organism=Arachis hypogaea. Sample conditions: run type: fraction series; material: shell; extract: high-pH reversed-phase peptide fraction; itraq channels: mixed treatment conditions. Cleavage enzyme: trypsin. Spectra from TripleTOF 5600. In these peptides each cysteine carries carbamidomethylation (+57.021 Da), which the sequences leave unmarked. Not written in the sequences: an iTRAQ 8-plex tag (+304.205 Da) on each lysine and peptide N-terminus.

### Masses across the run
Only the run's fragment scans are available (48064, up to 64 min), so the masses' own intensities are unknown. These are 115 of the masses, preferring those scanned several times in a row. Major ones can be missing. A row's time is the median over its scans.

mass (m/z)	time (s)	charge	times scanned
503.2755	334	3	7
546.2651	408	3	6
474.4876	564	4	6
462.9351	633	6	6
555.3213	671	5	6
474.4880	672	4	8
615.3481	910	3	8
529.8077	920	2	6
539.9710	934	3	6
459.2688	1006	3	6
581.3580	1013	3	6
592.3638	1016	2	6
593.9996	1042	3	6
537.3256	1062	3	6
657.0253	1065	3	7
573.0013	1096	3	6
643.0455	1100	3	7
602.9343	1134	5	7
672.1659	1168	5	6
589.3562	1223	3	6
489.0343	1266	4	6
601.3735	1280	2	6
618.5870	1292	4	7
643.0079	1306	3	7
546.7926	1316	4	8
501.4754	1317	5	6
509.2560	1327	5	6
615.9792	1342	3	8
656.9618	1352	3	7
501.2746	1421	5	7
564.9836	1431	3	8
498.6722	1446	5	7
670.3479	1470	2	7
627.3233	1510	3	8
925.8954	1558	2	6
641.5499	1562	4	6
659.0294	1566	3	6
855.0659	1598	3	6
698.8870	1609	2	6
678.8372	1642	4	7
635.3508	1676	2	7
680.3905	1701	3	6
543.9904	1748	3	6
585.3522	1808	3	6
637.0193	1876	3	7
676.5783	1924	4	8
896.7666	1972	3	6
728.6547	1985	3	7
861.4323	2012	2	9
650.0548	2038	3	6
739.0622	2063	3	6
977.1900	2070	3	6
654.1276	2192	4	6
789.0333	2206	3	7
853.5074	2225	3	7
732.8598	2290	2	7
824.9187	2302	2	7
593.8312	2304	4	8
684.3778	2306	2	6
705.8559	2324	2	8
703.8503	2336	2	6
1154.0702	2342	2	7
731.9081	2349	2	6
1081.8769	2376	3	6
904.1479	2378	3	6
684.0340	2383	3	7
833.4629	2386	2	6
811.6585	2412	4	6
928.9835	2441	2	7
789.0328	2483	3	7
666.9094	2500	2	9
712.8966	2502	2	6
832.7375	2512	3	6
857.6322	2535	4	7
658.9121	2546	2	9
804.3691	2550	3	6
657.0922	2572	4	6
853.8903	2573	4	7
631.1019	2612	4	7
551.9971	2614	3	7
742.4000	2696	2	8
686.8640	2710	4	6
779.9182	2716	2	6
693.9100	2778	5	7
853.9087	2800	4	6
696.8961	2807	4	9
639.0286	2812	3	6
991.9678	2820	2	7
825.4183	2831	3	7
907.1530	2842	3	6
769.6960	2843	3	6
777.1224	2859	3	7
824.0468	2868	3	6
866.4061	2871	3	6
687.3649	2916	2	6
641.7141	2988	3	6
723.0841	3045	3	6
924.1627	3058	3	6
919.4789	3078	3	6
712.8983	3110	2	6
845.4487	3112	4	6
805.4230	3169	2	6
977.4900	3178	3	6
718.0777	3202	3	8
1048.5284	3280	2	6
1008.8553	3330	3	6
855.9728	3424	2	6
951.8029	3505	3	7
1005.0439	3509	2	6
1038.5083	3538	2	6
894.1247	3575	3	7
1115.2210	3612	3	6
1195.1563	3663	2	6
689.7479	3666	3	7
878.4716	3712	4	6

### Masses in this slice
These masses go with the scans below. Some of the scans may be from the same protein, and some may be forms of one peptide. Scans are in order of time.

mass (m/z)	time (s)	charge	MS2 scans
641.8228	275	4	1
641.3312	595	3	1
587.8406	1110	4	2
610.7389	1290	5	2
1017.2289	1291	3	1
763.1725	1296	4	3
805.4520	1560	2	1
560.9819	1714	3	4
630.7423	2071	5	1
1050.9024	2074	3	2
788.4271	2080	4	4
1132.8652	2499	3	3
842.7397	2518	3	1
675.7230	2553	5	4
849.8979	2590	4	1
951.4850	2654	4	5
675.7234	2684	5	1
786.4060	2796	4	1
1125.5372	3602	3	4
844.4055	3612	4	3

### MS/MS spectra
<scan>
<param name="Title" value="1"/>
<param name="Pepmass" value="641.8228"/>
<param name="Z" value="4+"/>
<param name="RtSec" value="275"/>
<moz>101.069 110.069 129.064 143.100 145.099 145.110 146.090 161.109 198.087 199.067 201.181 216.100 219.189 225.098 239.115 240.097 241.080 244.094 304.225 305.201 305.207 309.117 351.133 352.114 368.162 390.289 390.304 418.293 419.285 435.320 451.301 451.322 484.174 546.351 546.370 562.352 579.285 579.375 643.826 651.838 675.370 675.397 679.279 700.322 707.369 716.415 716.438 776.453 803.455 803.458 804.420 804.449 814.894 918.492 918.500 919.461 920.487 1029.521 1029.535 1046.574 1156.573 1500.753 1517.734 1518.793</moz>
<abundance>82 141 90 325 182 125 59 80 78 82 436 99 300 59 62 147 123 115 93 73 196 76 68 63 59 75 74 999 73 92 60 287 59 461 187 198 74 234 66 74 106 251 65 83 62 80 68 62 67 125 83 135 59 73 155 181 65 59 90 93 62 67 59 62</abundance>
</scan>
Match: LQEEDQSQQQQDSHQK
How sure: 99%
From: a variant or close relative of Cupin type-1 domain-containing protein (Ahy_B06g081740, A0A444YLX0)
Peaks accounted for: {"immonium H": 110.069, "int. QS-H2O": 198.087, "int. QS": 216.100, "int. SH": 225.098, "int. DQ": 244.094, "a_1+": 390.304, "b_1+": 418.293, "y_1+": 451.322, "b_2+": 546.351, "y_2-NH3+": 562.352, "y_7-NH3++": 579.285, "y_2+": 579.375, "y_8++": 651.838, "b_3+": 675.397, "y_3+": 716.438, "y_4+": 803.458, "b_4+": 804.449, "y_11-NH3++": 814.894, "y_5+": 918.492, "b_5+": 919.461, "b_6-H2O+": 1029.521, "y_6+": 1046.574, "y_10-NH3+": 1500.753, "y_10+": 1517.734}

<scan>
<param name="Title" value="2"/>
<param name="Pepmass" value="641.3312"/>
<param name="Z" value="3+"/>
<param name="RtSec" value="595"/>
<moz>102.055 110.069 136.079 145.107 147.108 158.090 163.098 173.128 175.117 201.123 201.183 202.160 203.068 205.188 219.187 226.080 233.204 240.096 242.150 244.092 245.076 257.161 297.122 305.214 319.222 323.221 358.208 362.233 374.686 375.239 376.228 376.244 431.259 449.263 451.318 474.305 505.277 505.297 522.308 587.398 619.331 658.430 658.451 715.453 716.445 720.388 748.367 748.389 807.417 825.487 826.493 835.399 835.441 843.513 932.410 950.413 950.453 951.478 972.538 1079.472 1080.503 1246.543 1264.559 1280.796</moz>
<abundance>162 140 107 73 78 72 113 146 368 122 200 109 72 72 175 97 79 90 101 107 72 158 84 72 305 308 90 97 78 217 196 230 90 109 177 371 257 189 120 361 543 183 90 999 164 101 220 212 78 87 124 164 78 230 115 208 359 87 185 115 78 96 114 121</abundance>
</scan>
Match: GENESEEQGAIVTVR
How sure: 99%
From: a variant or close relative of Cupin type-1 domain-containing protein (Ahy_B06g081740, A0A444YLX0)
Peaks accounted for: {"immonium E": 102.055, "y_1-NH3+": 158.090, "int. VT-CO": 173.128, "y_1+": 175.117, "int. VT": 201.123, "int. GAI": 242.150, "int. EN": 244.092, "y_2-NH3+": 257.161, "whole tag": 305.214, "y_3-NH3+": 358.208, "b_1+": 362.233, "y_3+": 375.239, "y_4+": 474.305, "y_5+": 587.398, "y_6+": 658.430, "y_7+": 715.453, "y_8-H2O+": 825.487, "y_8-NH3+": 826.493, "y_8+": 843.513, "b_6-H2O+": 932.410, "b_6+": 950.453, "y_9+": 972.538, "b_7+": 1079.472, "b_9-H2O+": 1246.543, "b_9+": 1264.559}

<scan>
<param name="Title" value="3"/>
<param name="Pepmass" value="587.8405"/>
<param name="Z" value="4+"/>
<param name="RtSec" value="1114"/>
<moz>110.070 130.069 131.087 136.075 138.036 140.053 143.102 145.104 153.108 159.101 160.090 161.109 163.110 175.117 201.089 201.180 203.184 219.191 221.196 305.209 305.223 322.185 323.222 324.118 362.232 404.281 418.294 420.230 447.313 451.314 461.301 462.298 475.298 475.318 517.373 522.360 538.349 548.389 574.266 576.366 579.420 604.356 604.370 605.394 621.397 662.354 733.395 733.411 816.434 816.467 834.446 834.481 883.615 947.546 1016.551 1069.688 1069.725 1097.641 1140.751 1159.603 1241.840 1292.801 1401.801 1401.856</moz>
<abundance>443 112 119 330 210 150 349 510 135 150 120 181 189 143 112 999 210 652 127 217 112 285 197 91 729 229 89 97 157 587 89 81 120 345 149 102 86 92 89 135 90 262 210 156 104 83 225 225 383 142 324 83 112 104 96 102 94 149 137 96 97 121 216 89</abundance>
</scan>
Match: GIEETICTASVKK
How sure: 99%
From: a variant or close relative of Cupin type-1 domain-containing protein (Ahy_B06g081740, A0A444YLX0)
Peaks accounted for: {"whole tag": 305.209, "b_1+": 362.232, "y_1+": 451.314, "b_2+": 475.318, "a_3+": 576.366, "b_3+": 604.356, "y_6++": 621.397, "b_4+": 733.411, "b_5-H2O+": 816.434, "b_5+": 834.446, "y_2+": 883.615, "b_6+": 947.546, "y_4+": 1069.725, "y_5+": 1140.751, "y_7+": 1401.856}

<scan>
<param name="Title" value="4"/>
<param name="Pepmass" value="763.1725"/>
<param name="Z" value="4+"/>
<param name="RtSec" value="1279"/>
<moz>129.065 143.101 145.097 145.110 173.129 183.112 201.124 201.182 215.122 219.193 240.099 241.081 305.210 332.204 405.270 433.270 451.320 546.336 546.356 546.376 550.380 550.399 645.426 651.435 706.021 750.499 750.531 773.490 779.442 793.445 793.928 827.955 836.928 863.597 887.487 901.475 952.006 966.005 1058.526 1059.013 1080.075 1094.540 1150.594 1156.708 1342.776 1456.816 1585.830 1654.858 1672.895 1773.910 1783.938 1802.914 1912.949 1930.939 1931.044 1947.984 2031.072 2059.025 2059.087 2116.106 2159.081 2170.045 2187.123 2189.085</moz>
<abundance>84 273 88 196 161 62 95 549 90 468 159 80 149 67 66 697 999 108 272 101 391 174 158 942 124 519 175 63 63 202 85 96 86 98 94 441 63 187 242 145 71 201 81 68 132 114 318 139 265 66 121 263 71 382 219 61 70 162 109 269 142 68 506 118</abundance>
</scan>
Match: QIVQNLRGENESEEQGAIVTVK
How sure: 99%
From: a variant or close relative of Cupin type-1 domain-containing protein (Ahy_B06g081740, A0A444YLX0)
Peaks accounted for: {"int. GA": 129.065, "int. VT-CO": 173.129, "int. VT-H2O": 183.112, "int. VT": 201.124, "a_1+": 405.270, "b_1+": 433.270, "y_1+": 451.320, "b_2+": 546.356, "y_2+": 550.380, "b_3+": 645.426, "y_3+": 651.435, "y_4+": 750.499, "b_4+": 773.490, "b_11++": 793.445, "b_12-H2O++": 827.955, "y_5+": 863.597, "b_13++": 901.475, "b_14++": 966.005, "b_16++": 1058.526, "b_18++": 1150.594, "b_7+": 1156.708, "b_9+": 1342.776, "b_10+": 1456.816, "b_11+": 1585.830, "b_12-H2O+": 1654.858, "b_12+": 1672.895, "b_13-H2O+": 1783.938, "b_14-H2O+": 1912.949, "b_14+": 1930.939, "b_15+": 2059.025, "b_17-NH3+": 2170.045, "b_17+": 2187.123}

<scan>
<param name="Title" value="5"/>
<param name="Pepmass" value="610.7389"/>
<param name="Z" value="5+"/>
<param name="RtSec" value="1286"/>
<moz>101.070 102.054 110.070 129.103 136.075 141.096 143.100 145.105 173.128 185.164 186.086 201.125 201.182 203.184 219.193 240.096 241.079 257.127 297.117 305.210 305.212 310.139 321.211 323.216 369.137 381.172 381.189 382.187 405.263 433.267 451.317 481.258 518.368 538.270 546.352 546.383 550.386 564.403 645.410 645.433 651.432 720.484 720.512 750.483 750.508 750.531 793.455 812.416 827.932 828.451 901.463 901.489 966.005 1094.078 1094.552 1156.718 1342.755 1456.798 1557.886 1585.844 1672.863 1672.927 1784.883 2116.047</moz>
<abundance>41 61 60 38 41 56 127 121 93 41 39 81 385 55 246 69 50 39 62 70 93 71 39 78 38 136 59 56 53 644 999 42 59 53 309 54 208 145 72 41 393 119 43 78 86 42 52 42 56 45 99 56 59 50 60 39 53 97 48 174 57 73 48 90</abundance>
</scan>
The same neutral mass as scan 4, in a different charge state and at about the same time. Recurring here: that scan's b_11+, b_12+, b_13++, b_14++, y_1+, y_2+, y_3+ and y_4+.
Match: QIVQNLRGENESEEQGAIVTVK
How sure: 99%
From: a variant or close relative of Cupin type-1 domain-containing protein (Ahy_B06g081740, A0A444YLX0)
Peaks accounted for: {"immonium Q": 101.070, "immonium E": 102.054, "int. QG": 186.086, "whole tag": 305.212, "b_1+": 433.267, "y_1+": 451.317, "a_2+": 518.368, "b_2+": 546.352, "y_2+": 550.386, "b_3+": 645.433, "y_3+": 651.432, "y_4+": 750.508, "b_12-H2O++": 827.932, "b_12-NH3++": 828.451, "b_13++": 901.463, "b_14++": 966.005, "b_7+": 1156.718, "b_9+": 1342.755, "b_10+": 1456.798, "b_11+": 1585.844, "b_12+": 1672.863, "b_13-NH3+": 1784.883, "b_16+": 2116.047}

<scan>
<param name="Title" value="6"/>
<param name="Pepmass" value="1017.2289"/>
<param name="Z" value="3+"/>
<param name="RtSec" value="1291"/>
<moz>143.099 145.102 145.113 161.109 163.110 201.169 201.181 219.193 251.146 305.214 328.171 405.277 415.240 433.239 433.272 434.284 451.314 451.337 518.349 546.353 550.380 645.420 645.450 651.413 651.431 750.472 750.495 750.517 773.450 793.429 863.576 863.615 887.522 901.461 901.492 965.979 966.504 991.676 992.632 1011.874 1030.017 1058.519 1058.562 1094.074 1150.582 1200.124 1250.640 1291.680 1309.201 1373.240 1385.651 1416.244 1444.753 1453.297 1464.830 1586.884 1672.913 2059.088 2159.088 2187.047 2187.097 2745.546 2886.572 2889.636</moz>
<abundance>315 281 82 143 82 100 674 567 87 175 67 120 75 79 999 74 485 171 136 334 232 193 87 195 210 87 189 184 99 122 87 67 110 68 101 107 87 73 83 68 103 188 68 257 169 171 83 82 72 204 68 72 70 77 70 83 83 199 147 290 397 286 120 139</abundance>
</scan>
Same neutral mass as scan 4, in a different charge state and at about the same time. Recurring here: that scan's b_13++, b_16++, b_17+, b_18++, y_1+, y_2+, y_3+ and y_4+.
Match: QIVQNLRGENESEEQGAIVTVK
How sure: 99%
From: a variant or close relative of Cupin type-1 domain-containing protein (Ahy_B06g081740, A0A444YLX0)
Peaks accounted for: {"whole tag": 305.214, "a_1+": 405.277, "b_1+": 433.272, "y_1-NH3+": 434.284, "y_1+": 451.314, "a_2+": 518.349, "b_2+": 546.353, "y_2+": 550.380, "b_3+": 645.420, "y_3+": 651.431, "y_4+": 750.495, "b_11++": 793.429, "y_5+": 863.576, "b_5+": 887.522, "b_13++": 901.461, "b_14++": 965.979, "b_15++": 1030.017, "b_16++": 1058.519, "b_18++": 1150.582, "b_19++": 1200.124, "b_20++": 1250.640, "b_21-NH3++": 1291.680, "y_21++": 1309.201, "y_11+": 1464.830, "b_12+": 1672.913, "a_17+": 2159.088, "b_17+": 2187.097}

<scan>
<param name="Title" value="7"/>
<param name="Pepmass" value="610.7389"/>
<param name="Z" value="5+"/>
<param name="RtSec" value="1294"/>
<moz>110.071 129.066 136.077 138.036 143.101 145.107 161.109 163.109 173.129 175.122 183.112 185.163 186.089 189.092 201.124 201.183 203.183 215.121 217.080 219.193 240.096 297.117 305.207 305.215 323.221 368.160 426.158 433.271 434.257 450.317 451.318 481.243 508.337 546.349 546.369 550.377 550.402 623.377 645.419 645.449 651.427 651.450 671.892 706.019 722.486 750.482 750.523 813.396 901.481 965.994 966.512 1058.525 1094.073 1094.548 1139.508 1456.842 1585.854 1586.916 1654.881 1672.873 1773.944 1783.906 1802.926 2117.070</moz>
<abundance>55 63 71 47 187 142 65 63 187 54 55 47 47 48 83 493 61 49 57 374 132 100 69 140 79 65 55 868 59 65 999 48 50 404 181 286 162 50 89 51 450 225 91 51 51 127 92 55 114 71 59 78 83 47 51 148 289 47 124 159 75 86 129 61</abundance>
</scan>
The same precursor as scan 5 and at about the same time. Shared peaks include scan 5's b_3+, b_11+, b_12+, b_13++, b_14++, y_1+, y_2+ and y_3+.
Match: QIVQNLRGENESEEQGAIVTVK
How sure: 99%
From: a variant or close relative of Cupin type-1 domain-containing protein (Ahy_B06g081740, A0A444YLX0)
Peaks accounted for: {"int. GA": 129.066, "int. VT-CO": 173.129, "int. VT-H2O": 183.112, "int. VT": 201.124, "int. ES": 217.080, "b_1+": 433.271, "y_1+": 451.318, "b_2+": 546.349, "y_2+": 550.377, "b_3+": 645.419, "y_3+": 651.427, "b_9++": 671.892, "b_13++": 901.481, "b_14++": 965.994, "b_16++": 1058.525, "b_10+": 1456.842, "b_11+": 1585.854, "b_12-H2O+": 1654.881, "b_12+": 1672.873, "b_13-H2O+": 1783.906}

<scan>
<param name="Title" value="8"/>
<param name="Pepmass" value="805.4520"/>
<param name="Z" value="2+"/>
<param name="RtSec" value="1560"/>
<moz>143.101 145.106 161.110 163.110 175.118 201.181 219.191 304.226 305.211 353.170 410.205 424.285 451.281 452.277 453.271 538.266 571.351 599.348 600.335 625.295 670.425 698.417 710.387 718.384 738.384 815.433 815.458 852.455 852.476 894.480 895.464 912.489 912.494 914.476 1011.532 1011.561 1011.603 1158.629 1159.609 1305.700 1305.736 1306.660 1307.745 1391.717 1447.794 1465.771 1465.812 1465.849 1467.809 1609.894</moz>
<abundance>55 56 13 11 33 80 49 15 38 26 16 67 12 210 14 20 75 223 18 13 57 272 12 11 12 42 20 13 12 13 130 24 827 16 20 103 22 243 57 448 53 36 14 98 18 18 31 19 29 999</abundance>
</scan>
Match: FFVPPSQQSLR
How sure: 99%
From: a variant or close relative of Cupin type-1 domain-containing protein (Ahy_B06g081740, A0A444YLX0)
Peaks accounted for: {"y_1+": 175.118, "whole tag": 305.211, "int. PPSQ": 410.205, "a_1+": 424.285, "b_1+": 452.277, "a_2+": 571.351, "b_2+": 599.348, "int. PPSQQS": 625.295, "a_3+": 670.425, "b_3+": 698.417, "y_6+": 718.384, "y_7+": 815.433, "y_8-H2O+": 894.480, "y_8-NH3+": 895.464, "y_8+": 912.489, "y_9+": 1011.561, "y_10+": 1158.629, "prec+": 1609.894}

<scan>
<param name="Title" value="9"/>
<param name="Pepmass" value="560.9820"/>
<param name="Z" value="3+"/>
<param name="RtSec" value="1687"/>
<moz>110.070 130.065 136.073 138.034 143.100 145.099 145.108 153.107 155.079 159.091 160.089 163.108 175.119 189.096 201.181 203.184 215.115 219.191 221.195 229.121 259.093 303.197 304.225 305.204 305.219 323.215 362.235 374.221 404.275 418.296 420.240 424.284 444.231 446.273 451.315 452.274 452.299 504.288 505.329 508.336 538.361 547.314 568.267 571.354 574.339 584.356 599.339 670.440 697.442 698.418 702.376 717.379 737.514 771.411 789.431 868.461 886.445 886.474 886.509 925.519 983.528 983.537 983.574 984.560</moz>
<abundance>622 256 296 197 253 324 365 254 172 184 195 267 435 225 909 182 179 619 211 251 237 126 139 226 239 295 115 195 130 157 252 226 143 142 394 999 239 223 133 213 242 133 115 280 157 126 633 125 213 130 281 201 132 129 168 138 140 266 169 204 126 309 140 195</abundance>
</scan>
Relative to scan 8, this peptide measures about 71.03 Da heavier. Recurring here: that scan's b_1+, b_2+ and b_3+. Moved by the same mass: scan 8's y_6+ to 789.431 (y_7+ here), y_7+ to 886.474 (y_8+ here), y_8+ to 983.528 (y_9+ here).
Match: FFVPPSQQSLRA
How sure: 99%
From: a variant or close relative of Cupin type-1 domain-containing protein (Ahy_B06g081740, A0A444YLX0)
Peaks accounted for: {"a_1+": 424.284, "y_4+": 446.273, "b_1+": 452.274, "a_2+": 571.354, "y_5+": 574.339, "b_2+": 599.339, "b_3+": 698.418, "y_6+": 702.376, "y_7-H2O+": 771.411, "y_7+": 789.431, "y_8-H2O+": 868.461, "y_8+": 886.474, "y_9+": 983.528}

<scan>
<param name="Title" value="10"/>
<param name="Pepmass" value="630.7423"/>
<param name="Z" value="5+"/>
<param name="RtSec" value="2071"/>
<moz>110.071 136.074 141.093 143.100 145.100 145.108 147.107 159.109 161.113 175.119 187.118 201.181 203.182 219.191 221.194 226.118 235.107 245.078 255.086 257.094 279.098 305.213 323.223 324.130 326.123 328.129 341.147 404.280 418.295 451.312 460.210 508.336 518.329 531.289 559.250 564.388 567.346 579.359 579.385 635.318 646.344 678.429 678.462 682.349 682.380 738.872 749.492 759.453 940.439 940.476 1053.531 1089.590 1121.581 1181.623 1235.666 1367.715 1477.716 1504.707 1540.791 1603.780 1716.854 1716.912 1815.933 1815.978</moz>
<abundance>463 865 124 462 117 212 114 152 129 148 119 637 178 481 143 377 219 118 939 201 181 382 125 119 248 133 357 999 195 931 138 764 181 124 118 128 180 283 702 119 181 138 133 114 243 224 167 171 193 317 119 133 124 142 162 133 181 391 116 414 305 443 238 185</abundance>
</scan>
Match: VYDEELQEGHVLVVPQNFAVAGK
How sure: 99%
From: a variant or close relative of Cupin type-1 domain-containing protein (Ahy_B06g081740, A0A444YLX0)
Peaks accounted for: {"immonium H": 110.071, "immonium Y": 136.074, "whole tag": 305.213, "int. EGH": 324.130, "b_1+": 404.280, "y_1+": 451.312, "y_2+": 508.336, "b_2+": 567.346, "y_3+": 579.385, "y_4+": 678.429, "b_3+": 682.380, "y_5+": 749.492, "b_5+": 940.439, "b_6+": 1053.531, "b_10+": 1504.707, "b_11+": 1603.780, "b_12+": 1716.854, "b_13+": 1815.933}

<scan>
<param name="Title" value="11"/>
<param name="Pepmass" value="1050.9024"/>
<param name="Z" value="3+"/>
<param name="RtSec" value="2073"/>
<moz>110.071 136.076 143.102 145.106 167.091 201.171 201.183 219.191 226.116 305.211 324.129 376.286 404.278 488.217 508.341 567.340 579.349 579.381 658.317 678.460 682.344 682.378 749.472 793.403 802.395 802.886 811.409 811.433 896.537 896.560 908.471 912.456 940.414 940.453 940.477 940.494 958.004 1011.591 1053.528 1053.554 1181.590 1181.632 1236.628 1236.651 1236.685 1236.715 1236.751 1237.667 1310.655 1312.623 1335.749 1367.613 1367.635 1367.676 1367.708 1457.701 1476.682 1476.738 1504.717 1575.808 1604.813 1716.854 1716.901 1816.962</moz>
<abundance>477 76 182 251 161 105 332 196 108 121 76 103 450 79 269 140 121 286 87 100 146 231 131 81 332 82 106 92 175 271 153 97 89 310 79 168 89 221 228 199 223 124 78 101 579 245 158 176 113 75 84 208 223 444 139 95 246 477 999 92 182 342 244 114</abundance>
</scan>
Compared with scan 10, the neutral mass is about 1.01 Da heavier. The peaks in common include scan 10's b_2+, b_3+, b_5+, b_6+, b_10+, b_12+, y_2+ and y_3+.
Match: VYDEELQEGHVLVVPQN[+0.9840]FAVAGK
How sure: 75%
Lower-ranked matches: VYDEELQEGHVLVVPQ[+0.9840]NFAVAGK, probability 20%
The peaks do not settle the modification site.
From: a variant or close relative of Cupin type-1 domain-containing protein (Ahy_B06g081740, A0A444YLX0)
Peaks accounted for under the best match: {"immonium H": 110.071, "immonium Y": 136.076, "int. PQ": 226.116, "whole tag": 305.211, "int. EGH": 324.129, "a_1+": 376.286, "b_1+": 404.278, "y_2+": 508.341, "b_2+": 567.340, "y_3+": 579.381, "int. PQN[+0.9840]FAV": 658.317, "b_3+": 682.378, "y_5+": 749.472, "b_4-H2O+": 793.403, "b_11++": 802.395, "b_4+": 811.409, "y_6+": 896.560, "b_13++": 908.471, "a_5+": 912.456, "b_5+": 940.453, "b_14++": 958.004, "y_7+": 1011.591, "b_6+": 1053.528, "b_7+": 1181.590, "y_9+": 1236.685, "b_8+": 1310.655, "y_10+": 1335.749, "b_9+": 1367.676, "b_10+": 1504.717, "b_12+": 1716.854}

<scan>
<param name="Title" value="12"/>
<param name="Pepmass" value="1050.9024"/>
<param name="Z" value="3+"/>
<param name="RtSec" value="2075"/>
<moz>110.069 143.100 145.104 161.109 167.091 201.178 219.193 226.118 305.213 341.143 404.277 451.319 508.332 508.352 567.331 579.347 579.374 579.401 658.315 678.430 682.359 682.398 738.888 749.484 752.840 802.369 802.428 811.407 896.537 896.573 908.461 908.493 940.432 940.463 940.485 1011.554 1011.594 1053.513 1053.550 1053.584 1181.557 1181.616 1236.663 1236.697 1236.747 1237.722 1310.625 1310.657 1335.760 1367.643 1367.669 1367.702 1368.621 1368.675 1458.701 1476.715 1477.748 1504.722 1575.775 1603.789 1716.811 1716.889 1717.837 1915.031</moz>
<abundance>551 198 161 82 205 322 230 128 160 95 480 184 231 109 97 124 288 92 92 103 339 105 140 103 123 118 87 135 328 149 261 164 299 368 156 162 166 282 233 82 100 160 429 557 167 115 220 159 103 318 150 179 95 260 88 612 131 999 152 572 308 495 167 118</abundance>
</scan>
Compared with scan 10, this peptide measures about 1.01 Da heavier. Recurring here: that scan's b_6+, b_10+, b_11+, b_12+, y_1+, y_2+, y_3+ and y_5+.
Match: VYDEELQEGHVLVVPQN[+0.9840]FAVAGK
How sure: 95%
From: a variant or close relative of Cupin type-1 domain-containing protein (Ahy_B06g081740, A0A444YLX0)
Peaks accounted for: {"immonium H": 110.069, "int. PQ": 226.118, "whole tag": 305.213, "b_1+": 404.277, "y_1+": 451.319, "y_2+": 508.332, "y_3+": 579.374, "b_3+": 682.359, "y_5+": 749.484, "b_4+": 811.407, "y_6+": 896.537, "b_13++": 908.461, "b_5+": 940.463, "y_7+": 1011.594, "b_6+": 1053.550, "b_7+": 1181.616, "y_9+": 1236.697, "b_8+": 1310.657, "y_10+": 1335.760, "b_9+": 1367.669, "b_10+": 1504.722, "b_11+": 1603.789, "b_12+": 1716.889, "b_14+": 1915.031}

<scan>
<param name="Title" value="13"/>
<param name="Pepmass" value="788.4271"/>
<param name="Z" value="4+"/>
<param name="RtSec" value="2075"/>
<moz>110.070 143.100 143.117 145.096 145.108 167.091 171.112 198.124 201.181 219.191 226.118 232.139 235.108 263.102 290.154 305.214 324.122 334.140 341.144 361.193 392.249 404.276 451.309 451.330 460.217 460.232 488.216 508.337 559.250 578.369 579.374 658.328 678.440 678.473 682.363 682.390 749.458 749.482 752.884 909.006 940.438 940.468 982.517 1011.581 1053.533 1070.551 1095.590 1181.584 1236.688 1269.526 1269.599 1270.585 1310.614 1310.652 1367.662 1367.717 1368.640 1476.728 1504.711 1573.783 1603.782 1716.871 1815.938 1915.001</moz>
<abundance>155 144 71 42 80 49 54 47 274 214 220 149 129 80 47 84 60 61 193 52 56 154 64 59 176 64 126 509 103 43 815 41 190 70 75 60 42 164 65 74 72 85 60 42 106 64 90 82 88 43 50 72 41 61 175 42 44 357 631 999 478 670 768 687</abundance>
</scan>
Same neutral mass as scan 12, in a different charge state and at about the same time. Shared peaks include that scan's b_12+, b_14+, y_1+, y_2+, y_3+, y_5+, y_7+ and y_9+.
Match: VYDEELQEGHVLVVPQN[+0.9840]FAVAGK
How sure: 95%
From: a variant or close relative of Cupin type-1 domain-containing protein (Ahy_B06g081740, A0A444YLX0)
Peaks accounted for: {"immonium H": 110.070, "int. AV-CO": 143.117, "int. AV": 171.112, "int. PQ-CO": 198.124, "int. PQ": 226.118, "int. N[+0.9840]F-CO": 235.108, "int. N[+0.9840]F": 263.102, "whole tag": 305.214, "int. N[+0.9840]FA": 334.140, "int. PQN[+0.9840]": 341.144, "b_1+": 404.276, "y_1+": 451.309, "y_2+": 508.337, "int. PQN[+0.9840]FA": 559.250, "y_3+": 579.374, "y_4+": 678.440, "b_3+": 682.363, "y_5+": 749.482, "b_5+": 940.468, "y_7+": 1011.581, "b_6+": 1053.533, "b_16++": 1070.551, "b_7+": 1181.584, "y_9+": 1236.688, "b_8+": 1310.652, "b_9+": 1367.662, "a_10+": 1476.728, "b_10+": 1504.711, "b_11+": 1603.782, "b_12+": 1716.871, "b_13+": 1815.938, "b_14+": 1915.001}

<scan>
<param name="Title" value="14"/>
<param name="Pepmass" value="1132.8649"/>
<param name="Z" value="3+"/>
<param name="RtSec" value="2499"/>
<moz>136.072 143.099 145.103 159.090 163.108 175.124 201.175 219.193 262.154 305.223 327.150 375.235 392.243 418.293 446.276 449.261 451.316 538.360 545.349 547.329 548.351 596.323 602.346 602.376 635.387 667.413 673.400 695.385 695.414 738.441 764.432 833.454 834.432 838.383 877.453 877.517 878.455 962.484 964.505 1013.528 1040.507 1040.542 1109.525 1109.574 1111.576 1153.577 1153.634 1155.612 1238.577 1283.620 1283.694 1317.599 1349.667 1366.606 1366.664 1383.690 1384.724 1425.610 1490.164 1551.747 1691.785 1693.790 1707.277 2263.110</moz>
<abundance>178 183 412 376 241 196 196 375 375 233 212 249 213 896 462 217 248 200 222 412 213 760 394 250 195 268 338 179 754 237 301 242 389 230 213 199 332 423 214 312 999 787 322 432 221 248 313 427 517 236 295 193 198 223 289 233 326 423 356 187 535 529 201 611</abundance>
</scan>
Match: IESEGGYIETWNPNNQEFECAGVALSR with a sodium ion in place of a proton (+21.982 Da) (unlocalised)
How sure: 45%
Lower-ranked matches: LESEGGYIETWNPNNQEFECAGVALSR with a sodium ion in place of a proton (+21.982 Da); the site is not settled, probability 45%
The sequence fits with Ile and with Leu.
From: Cupin type-1 domain-containing protein (Ahy_B06g081740, A0A444YLX0)
Peaks accounted for under the best match: {"immonium W": 159.090, "y_2+": 262.154, "y_3+": 375.235, "b_1+": 418.293, "y_4+": 446.276, "y_5+": 545.349, "b_2+": 547.329, "y_7+": 673.400, "b_6+": 877.453, "y_9+": 962.484, "b_7+": 1040.507, "y_10+": 1109.525, "y_11+": 1238.577, "y_23++": 1317.599, "y_12+": 1366.664, "y_25++": 1425.610, "y_26++": 1490.164, "y_15+": 1691.785}

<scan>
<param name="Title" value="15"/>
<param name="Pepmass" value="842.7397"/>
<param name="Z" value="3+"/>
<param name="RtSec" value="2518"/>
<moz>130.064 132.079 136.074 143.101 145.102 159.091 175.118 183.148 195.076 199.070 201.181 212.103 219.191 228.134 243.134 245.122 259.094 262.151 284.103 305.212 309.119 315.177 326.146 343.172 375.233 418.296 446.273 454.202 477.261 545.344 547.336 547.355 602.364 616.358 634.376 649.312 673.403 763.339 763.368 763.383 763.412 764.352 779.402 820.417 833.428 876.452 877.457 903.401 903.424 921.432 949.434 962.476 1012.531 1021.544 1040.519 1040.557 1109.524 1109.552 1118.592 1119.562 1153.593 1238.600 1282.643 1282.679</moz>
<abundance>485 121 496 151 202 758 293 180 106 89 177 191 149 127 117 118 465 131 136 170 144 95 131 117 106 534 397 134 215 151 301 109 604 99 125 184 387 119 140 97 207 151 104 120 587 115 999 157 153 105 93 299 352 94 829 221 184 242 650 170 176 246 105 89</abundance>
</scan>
Match: ETWNPNNQEFECAGVALSR
How sure: 99%
From: Cupin type-1 domain-containing protein (Ahy_B06g081740, A0A444YLX0)
Peaks accounted for: {"immonium W": 159.091, "y_1+": 175.118, "int. AGV": 228.134, "y_2-NH3+": 245.122, "y_2+": 262.151, "whole tag": 305.212, "int. NPN": 326.146, "y_3+": 375.233, "y_4+": 446.273, "y_5+": 545.344, "y_6+": 602.364, "y_7+": 673.403, "y_8+": 833.428, "y_16++": 903.424, "y_9+": 962.476, "y_10+": 1109.552, "y_11+": 1238.600}

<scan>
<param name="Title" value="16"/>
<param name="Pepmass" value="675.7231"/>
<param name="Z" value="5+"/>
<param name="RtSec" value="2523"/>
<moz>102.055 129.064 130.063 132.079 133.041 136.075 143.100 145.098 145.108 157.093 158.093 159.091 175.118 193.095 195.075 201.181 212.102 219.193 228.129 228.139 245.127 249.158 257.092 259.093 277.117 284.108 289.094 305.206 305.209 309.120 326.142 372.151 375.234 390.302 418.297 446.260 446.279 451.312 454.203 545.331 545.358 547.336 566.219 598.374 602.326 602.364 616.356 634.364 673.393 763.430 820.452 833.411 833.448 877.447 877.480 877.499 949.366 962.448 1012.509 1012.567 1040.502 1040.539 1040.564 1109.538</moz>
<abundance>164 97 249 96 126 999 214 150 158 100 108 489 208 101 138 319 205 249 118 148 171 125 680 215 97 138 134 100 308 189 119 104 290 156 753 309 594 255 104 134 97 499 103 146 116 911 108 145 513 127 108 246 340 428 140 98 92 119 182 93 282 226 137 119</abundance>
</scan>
Match: IESEGGYIETWNPNNQEFECAGVALSR
How sure: 45%
Lower-ranked matches: LESEGGYIETWNPNNQEFECAGVALSR, probability 45%
The sequence fits with Ile and with Leu.
From: Cupin type-1 domain-containing protein (Ahy_B06g081740, A0A444YLX0)
Peaks accounted for under the best match: {"immonium E": 102.055, "int. AG": 129.064, "immonium C(cam)": 133.041, "immonium Y": 136.075, "y_1-NH3+": 158.093, "immonium W": 159.091, "y_1+": 175.118, "int. NP": 212.102, "y_2-NH3+": 245.127, "int. EF": 277.117, "int. CAG": 289.094, "whole tag": 305.209, "int. NPN": 326.142, "int. NQE": 372.151, "y_3+": 375.234, "a_1+": 390.302, "b_1+": 418.297, "y_4+": 446.279, "int. PNNQ": 454.203, "y_5+": 545.331, "b_2+": 547.336, "y_6+": 602.364, "b_3-H2O+": 616.356, "b_3+": 634.364, "y_7+": 673.393, "b_6+": 877.447, "b_7+": 1040.502, "y_10+": 1109.538}

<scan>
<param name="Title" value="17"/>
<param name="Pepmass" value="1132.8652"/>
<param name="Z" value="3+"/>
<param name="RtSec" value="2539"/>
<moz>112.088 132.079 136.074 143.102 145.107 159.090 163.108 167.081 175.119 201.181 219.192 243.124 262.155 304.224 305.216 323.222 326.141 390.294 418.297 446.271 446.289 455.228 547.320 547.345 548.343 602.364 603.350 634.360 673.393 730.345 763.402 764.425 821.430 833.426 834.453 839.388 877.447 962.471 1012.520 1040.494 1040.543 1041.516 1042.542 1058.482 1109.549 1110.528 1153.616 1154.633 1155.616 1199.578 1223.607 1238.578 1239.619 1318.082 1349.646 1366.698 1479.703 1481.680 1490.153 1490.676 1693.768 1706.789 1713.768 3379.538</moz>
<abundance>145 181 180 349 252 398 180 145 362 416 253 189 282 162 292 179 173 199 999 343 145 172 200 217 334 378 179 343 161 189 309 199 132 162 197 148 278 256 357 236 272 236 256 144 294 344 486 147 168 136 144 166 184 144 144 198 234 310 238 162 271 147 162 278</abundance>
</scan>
Match: IESEGGYIETWNPNNQEFECAGVALSR and a sodium ion in place of a proton (+21.982 Da), position not fixed by the fragments
How sure: 45%
Lower-ranked matches: LESEGGYIETWNPNNQEFECAGVALSR with a sodium ion in place of a proton (+21.982 Da); the site is not settled, probability 45%
The sequence fits with Ile and with Leu.
From: Cupin type-1 domain-containing protein (Ahy_B06g081740, A0A444YLX0)
Peaks accounted for under the best match: {"immonium R-NH3": 112.088, "immonium Y": 136.074, "immonium W": 159.090, "y_1+": 175.119, "y_2+": 262.155, "whole tag": 305.216, "a_1+": 390.294, "b_1+": 418.297, "y_4+": 446.271, "b_2+": 547.345, "y_6+": 602.364, "b_3+": 634.360, "y_7+": 673.393, "b_4+": 763.402, "y_8+": 833.426, "b_6+": 877.447, "y_9+": 962.471, "y_10+": 1109.549, "b_8+": 1153.616, "y_26++": 1490.153, "y_15+": 1713.768}

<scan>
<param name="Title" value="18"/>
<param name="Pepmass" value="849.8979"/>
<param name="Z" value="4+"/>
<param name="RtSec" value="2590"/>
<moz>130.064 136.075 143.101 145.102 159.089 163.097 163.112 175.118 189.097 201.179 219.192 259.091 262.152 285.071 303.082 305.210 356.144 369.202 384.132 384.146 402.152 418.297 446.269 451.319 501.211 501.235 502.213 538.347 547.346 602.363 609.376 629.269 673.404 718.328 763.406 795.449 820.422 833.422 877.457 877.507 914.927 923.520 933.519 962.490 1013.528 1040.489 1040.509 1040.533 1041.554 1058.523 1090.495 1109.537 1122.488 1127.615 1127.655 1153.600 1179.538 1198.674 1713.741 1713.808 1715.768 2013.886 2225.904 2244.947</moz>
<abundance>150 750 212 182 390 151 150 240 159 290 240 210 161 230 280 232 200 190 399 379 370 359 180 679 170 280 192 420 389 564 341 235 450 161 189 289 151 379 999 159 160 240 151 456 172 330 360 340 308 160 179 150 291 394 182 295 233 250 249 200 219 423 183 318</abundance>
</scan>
Match: IESEGGYIETWNPNNQEFECAGVALSR with a sodium ion in place of a proton (+21.982 Da); the site is not settled
How sure: 45%
Lower-ranked matches: LESEGGYIETWNPNNQEFECAGVALSR and a sodium ion in place of a proton (+21.982 Da), position not fixed by the fragments, probability 45%
The sequence fits with Ile and with Leu.
From: Cupin type-1 domain-containing protein (Ahy_B06g081740, A0A444YLX0)
Peaks accounted for under the best match: {"immonium Y": 136.075, "immonium W": 159.089, "y_1+": 175.118, "y_2+": 262.152, "whole tag": 305.210, "b_1+": 418.297, "y_4+": 446.269, "b_2+": 547.346, "y_6+": 602.363, "y_7+": 673.404, "b_4+": 763.406, "b_5+": 820.422, "y_8+": 833.422, "b_6+": 877.457, "y_9+": 962.490, "b_7+": 1040.509, "y_10+": 1109.537, "y_19++": 1122.488, "b_8+": 1153.600, "y_15+": 1713.741, "y_17+": 2013.886}

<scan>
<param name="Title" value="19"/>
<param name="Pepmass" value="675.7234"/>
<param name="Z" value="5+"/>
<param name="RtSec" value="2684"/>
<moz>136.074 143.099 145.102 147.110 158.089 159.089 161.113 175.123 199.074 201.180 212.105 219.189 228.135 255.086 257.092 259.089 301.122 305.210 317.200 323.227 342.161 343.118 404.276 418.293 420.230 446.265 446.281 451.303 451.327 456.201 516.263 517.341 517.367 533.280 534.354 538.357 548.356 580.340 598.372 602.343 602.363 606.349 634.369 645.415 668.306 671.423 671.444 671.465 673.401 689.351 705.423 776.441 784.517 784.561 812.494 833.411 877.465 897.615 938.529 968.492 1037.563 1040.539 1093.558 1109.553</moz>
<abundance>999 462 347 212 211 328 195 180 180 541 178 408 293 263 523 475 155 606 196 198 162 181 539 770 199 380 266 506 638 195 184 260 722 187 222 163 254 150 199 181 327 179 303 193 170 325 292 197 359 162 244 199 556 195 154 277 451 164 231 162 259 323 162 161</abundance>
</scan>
Match: IESEGGYIETWNPNNQEFECAGVALSR
How sure: 45%
Lower-ranked matches: LESEGGYIETWNPNNQEFECAGVALSR, probability 45%
The sequence fits with Ile and with Leu.
From: Cupin type-1 domain-containing protein (Ahy_B06g081740, A0A444YLX0)
Peaks accounted for under the best match: {"immonium Y": 136.074, "immonium W": 159.089, "int. AGV": 228.135, "b_1+": 418.293, "y_4+": 446.265, "y_6+": 602.363, "b_3+": 634.369, "y_7+": 673.401, "b_6+": 877.465, "b_7+": 1040.539, "y_10+": 1109.553}

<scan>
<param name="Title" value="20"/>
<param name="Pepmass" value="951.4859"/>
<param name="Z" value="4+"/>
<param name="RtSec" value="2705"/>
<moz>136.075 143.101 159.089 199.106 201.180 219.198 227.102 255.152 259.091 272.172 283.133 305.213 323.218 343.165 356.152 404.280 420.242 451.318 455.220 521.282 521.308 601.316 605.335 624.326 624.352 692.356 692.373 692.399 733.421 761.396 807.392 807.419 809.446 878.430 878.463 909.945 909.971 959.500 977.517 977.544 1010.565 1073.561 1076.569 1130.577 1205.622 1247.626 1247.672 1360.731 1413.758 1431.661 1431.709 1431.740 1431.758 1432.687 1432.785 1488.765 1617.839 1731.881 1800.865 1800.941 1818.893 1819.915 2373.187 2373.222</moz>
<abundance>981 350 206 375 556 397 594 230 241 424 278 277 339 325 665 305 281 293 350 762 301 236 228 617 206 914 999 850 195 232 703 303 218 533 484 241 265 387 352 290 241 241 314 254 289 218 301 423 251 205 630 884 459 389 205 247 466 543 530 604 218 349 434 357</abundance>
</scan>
Match: TDSRPSIAN[+0.9840]LAGENSVIDNLPEEVVANSYGLPR
How sure: 75%
Lower-ranked matches: TDSRPSIANLAGENSVIDNLPEEVVAN[+0.9840]SYGLPR, probability 5%
The peaks do not settle the modification site.
From: a variant or close relative of Cupin type-1 domain-containing protein (Ahy_B06g081740, A0A444YLX0)
Peaks accounted for under the best match: {"immonium Y": 136.075, "y_2+": 272.172, "whole tag": 305.213, "b_2+": 521.282, "y_5+": 605.335, "b_9++": 624.326, "y_6+": 692.373, "y_16-NH3++": 878.430, "b_15++": 909.971, "b_16++": 959.500, "b_18++": 1073.561, "b_19++": 1130.577, "b_9+": 1247.672, "b_10+": 1360.731, "b_11-H2O+": 1413.758, "b_11+": 1431.758, "b_13+": 1617.839, "b_14+": 1731.881, "b_15+": 1818.893, "b_20+": 2373.222}

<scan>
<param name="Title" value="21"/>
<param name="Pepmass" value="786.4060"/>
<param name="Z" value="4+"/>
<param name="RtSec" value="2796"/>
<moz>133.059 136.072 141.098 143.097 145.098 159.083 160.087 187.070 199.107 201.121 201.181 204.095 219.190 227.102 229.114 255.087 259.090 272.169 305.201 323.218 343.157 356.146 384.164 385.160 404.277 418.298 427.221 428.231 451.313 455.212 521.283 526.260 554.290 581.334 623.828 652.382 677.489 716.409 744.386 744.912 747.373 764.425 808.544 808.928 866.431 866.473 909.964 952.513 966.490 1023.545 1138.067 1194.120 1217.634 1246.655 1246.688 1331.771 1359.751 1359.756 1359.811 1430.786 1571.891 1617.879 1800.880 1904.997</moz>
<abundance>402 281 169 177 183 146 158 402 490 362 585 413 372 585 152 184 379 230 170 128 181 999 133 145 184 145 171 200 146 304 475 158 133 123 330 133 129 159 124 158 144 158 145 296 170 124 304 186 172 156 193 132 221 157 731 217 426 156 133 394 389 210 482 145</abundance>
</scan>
Match: TDSRPSIANLAGENSIIDNLPEEVVAN
How sure: 90%
From: a variant or close relative of Cupin type-1 domain-containing protein (Ahy_B06g081740, A0A444YLX0)
Peaks accounted for: {"y_1+": 133.059, "y_2-NH3+": 187.070, "y_2+": 204.095, "int. IDN": 343.157, "int. PEEV": 455.212, "b_2+": 521.283, "b_9++": 623.828, "b_4+": 764.425, "b_13++": 808.928, "y_9-H2O+": 966.490, "b_9+": 1246.655, "b_10+": 1359.751, "b_11+": 1430.786, "b_15-NH3+": 1800.880}

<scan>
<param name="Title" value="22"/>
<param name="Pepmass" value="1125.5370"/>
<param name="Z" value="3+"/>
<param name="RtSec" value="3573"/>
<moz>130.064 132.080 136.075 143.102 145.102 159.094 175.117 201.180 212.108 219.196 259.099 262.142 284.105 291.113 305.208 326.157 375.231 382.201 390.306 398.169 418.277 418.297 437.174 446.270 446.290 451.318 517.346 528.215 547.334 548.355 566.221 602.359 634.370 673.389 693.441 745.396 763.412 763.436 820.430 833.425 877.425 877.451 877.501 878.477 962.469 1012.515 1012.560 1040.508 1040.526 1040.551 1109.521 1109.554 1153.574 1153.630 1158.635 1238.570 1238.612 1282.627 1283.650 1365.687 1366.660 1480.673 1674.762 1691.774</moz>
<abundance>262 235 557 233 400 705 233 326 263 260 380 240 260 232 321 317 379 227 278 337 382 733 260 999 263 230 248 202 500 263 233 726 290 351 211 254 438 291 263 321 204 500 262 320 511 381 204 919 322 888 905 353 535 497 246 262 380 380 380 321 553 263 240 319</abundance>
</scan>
Match: IESEGGYIETWNPNNQEFECAGVALSR
How sure: 50%
Lower-ranked matches: LESEGGYIETWNPNNQEFECAGVALSR, probability 50%
The sequence fits with Ile and with Leu.
From: Cupin type-1 domain-containing protein (Ahy_B06g081740, A0A444YLX0)
Peaks accounted for under the best match: {"immonium Y": 136.075, "immonium W": 159.094, "y_1+": 175.117, "whole tag": 305.208, "y_3+": 375.231, "a_1+": 390.306, "b_1+": 418.297, "y_4+": 446.270, "b_2+": 547.334, "y_6+": 602.359, "b_3+": 634.370, "y_7+": 673.389, "b_4-H2O+": 745.396, "b_4+": 763.412, "b_5+": 820.430, "y_8+": 833.425, "b_6+": 877.451, "y_9+": 962.469, "a_7+": 1012.515, "b_7+": 1040.526, "y_10+": 1109.554, "y_11+": 1238.570, "b_9+": 1282.627, "b_10-H2O+": 1365.687, "y_12+": 1366.660, "y_13+": 1480.673, "y_15-NH3+": 1674.762, "y_15+": 1691.774}

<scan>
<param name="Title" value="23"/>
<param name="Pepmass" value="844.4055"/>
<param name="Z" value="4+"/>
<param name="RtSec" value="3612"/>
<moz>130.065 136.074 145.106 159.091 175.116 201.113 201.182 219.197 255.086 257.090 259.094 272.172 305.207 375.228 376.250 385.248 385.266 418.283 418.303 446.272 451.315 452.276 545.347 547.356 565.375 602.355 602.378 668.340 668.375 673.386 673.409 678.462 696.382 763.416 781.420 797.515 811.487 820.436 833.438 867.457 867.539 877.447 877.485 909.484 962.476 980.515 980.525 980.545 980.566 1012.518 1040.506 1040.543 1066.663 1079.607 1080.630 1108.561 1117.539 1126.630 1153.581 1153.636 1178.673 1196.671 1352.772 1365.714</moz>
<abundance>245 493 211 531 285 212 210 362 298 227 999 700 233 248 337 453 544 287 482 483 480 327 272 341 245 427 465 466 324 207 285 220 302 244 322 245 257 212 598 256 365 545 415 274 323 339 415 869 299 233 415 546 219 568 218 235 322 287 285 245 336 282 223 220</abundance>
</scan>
Match: IESEGGYIETWNPNNQEFECAGVALSR
How sure: 50%
Lower-ranked matches: LESEGGYIETWNPNNQEFECAGVALSR, probability 45%
The sequence fits with Ile and with Leu.
From: Cupin type-1 domain-containing protein (Ahy_B06g081740, A0A444YLX0)
Peaks accounted for under the best match: {"immonium Y": 136.074, "immonium W": 159.091, "y_1+": 175.116, "y_3+": 375.228, "b_1+": 418.303, "y_4+": 446.272, "y_5+": 545.347, "y_6+": 602.355, "y_7+": 673.409, "b_4+": 763.416, "b_5+": 820.436, "y_8+": 833.438, "b_6+": 877.447, "y_9+": 962.476, "b_7+": 1040.506}

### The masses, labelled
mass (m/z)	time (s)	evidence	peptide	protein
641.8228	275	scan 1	LQEEDQSQQQQDSHQK	a variant or close relative of Cupin type-1 domain-containing protein (A0A444YLX0)
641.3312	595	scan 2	GENESEEQGAIVTVR	a variant or close relative of Cupin type-1 domain-containing protein (A0A444YLX0)
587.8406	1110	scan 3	GIEETICTASVKK	a variant or close relative of Cupin type-1 domain-containing protein (A0A444YLX0)
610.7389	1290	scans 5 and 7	QIVQNLRGENESEEQGAIVTVK	a variant or close relative of Cupin type-1 domain-containing protein (A0A444YLX0)
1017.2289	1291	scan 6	QIVQNLRGENESEEQGAIVTVK	a variant or close relative of Cupin type-1 domain-containing protein (A0A444YLX0)
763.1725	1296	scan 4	QIVQNLRGENESEEQGAIVTVK	a variant or close relative of Cupin type-1 domain-containing protein (A0A444YLX0)
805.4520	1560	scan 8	FFVPPSQQSLR	a variant or close relative of Cupin type-1 domain-containing protein (A0A444YLX0)
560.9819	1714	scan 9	FFVPPSQQSLRA	a variant or close relative of Cupin type-1 domain-containing protein (A0A444YLX0)
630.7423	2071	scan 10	VYDEELQEGHVLVVPQNFAVAGK	a variant or close relative of Cupin type-1 domain-containing protein (A0A444YLX0)
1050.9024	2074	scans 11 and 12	VYDEELQEGHVLVVPQN[+0.9840]FAVAGK	a variant or close relative of Cupin type-1 domain-containing protein (A0A444YLX0)
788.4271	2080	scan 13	VYDEELQEGHVLVVPQN[+0.9840]FAVAGK	a variant or close relative of Cupin type-1 domain-containing protein (A0A444YLX0)
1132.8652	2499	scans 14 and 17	IESEGGYIETWNPNNQEFECAGVALSR and a sodium ion in place of a proton (+21.982 Da), position not fixed by the fragments (I or L uncertain)	Cupin type-1 domain-containing protein (A0A444YLX0)
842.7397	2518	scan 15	ETWNPNNQEFECAGVALSR	Cupin type-1 domain-containing protein (A0A444YLX0)
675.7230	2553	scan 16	IESEGGYIETWNPNNQEFECAGVALSR (I or L uncertain)	Cupin type-1 domain-containing protein (A0A444YLX0)
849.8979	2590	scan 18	IESEGGYIETWNPNNQEFECAGVALSR and a sodium ion in place of a proton (+21.982 Da), position not fixed by the fragments (I or L uncertain)	Cupin type-1 domain-containing protein (A0A444YLX0)
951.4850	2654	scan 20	TDSRPSIAN[+0.9840]LAGENSVIDNLPEEVVANSYGLPR (site uncertain)	a variant or close relative of Cupin type-1 domain-containing protein (A0A444YLX0)
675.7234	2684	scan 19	IESEGGYIETWNPNNQEFECAGVALSR (I or L uncertain)	Cupin type-1 domain-containing protein (A0A444YLX0)
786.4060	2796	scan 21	TDSRPSIANLAGENSIIDNLPEEVVAN	a variant or close relative of Cupin type-1 domain-containing protein (A0A444YLX0)
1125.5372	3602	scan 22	IESEGGYIETWNPNNQEFECAGVALSR (I or L uncertain)	Cupin type-1 domain-containing protein (A0A444YLX0)
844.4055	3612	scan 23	IESEGGYIETWNPNNQEFECAGVALSR (I or L uncertain)	Cupin type-1 domain-containing protein (A0A444YLX0)

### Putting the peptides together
- Scans 1, 2, 3, 4, 5, 6, 7, 8, 9, 10, 11, 12, 13, 14, 15, 16, 17, 18, 19, 20, 21, 22 and 23: 11 peptides of Cupin type-1 domain-containing protein (Ahy_B06g081740, A0A444YLX0) or of its close relatives.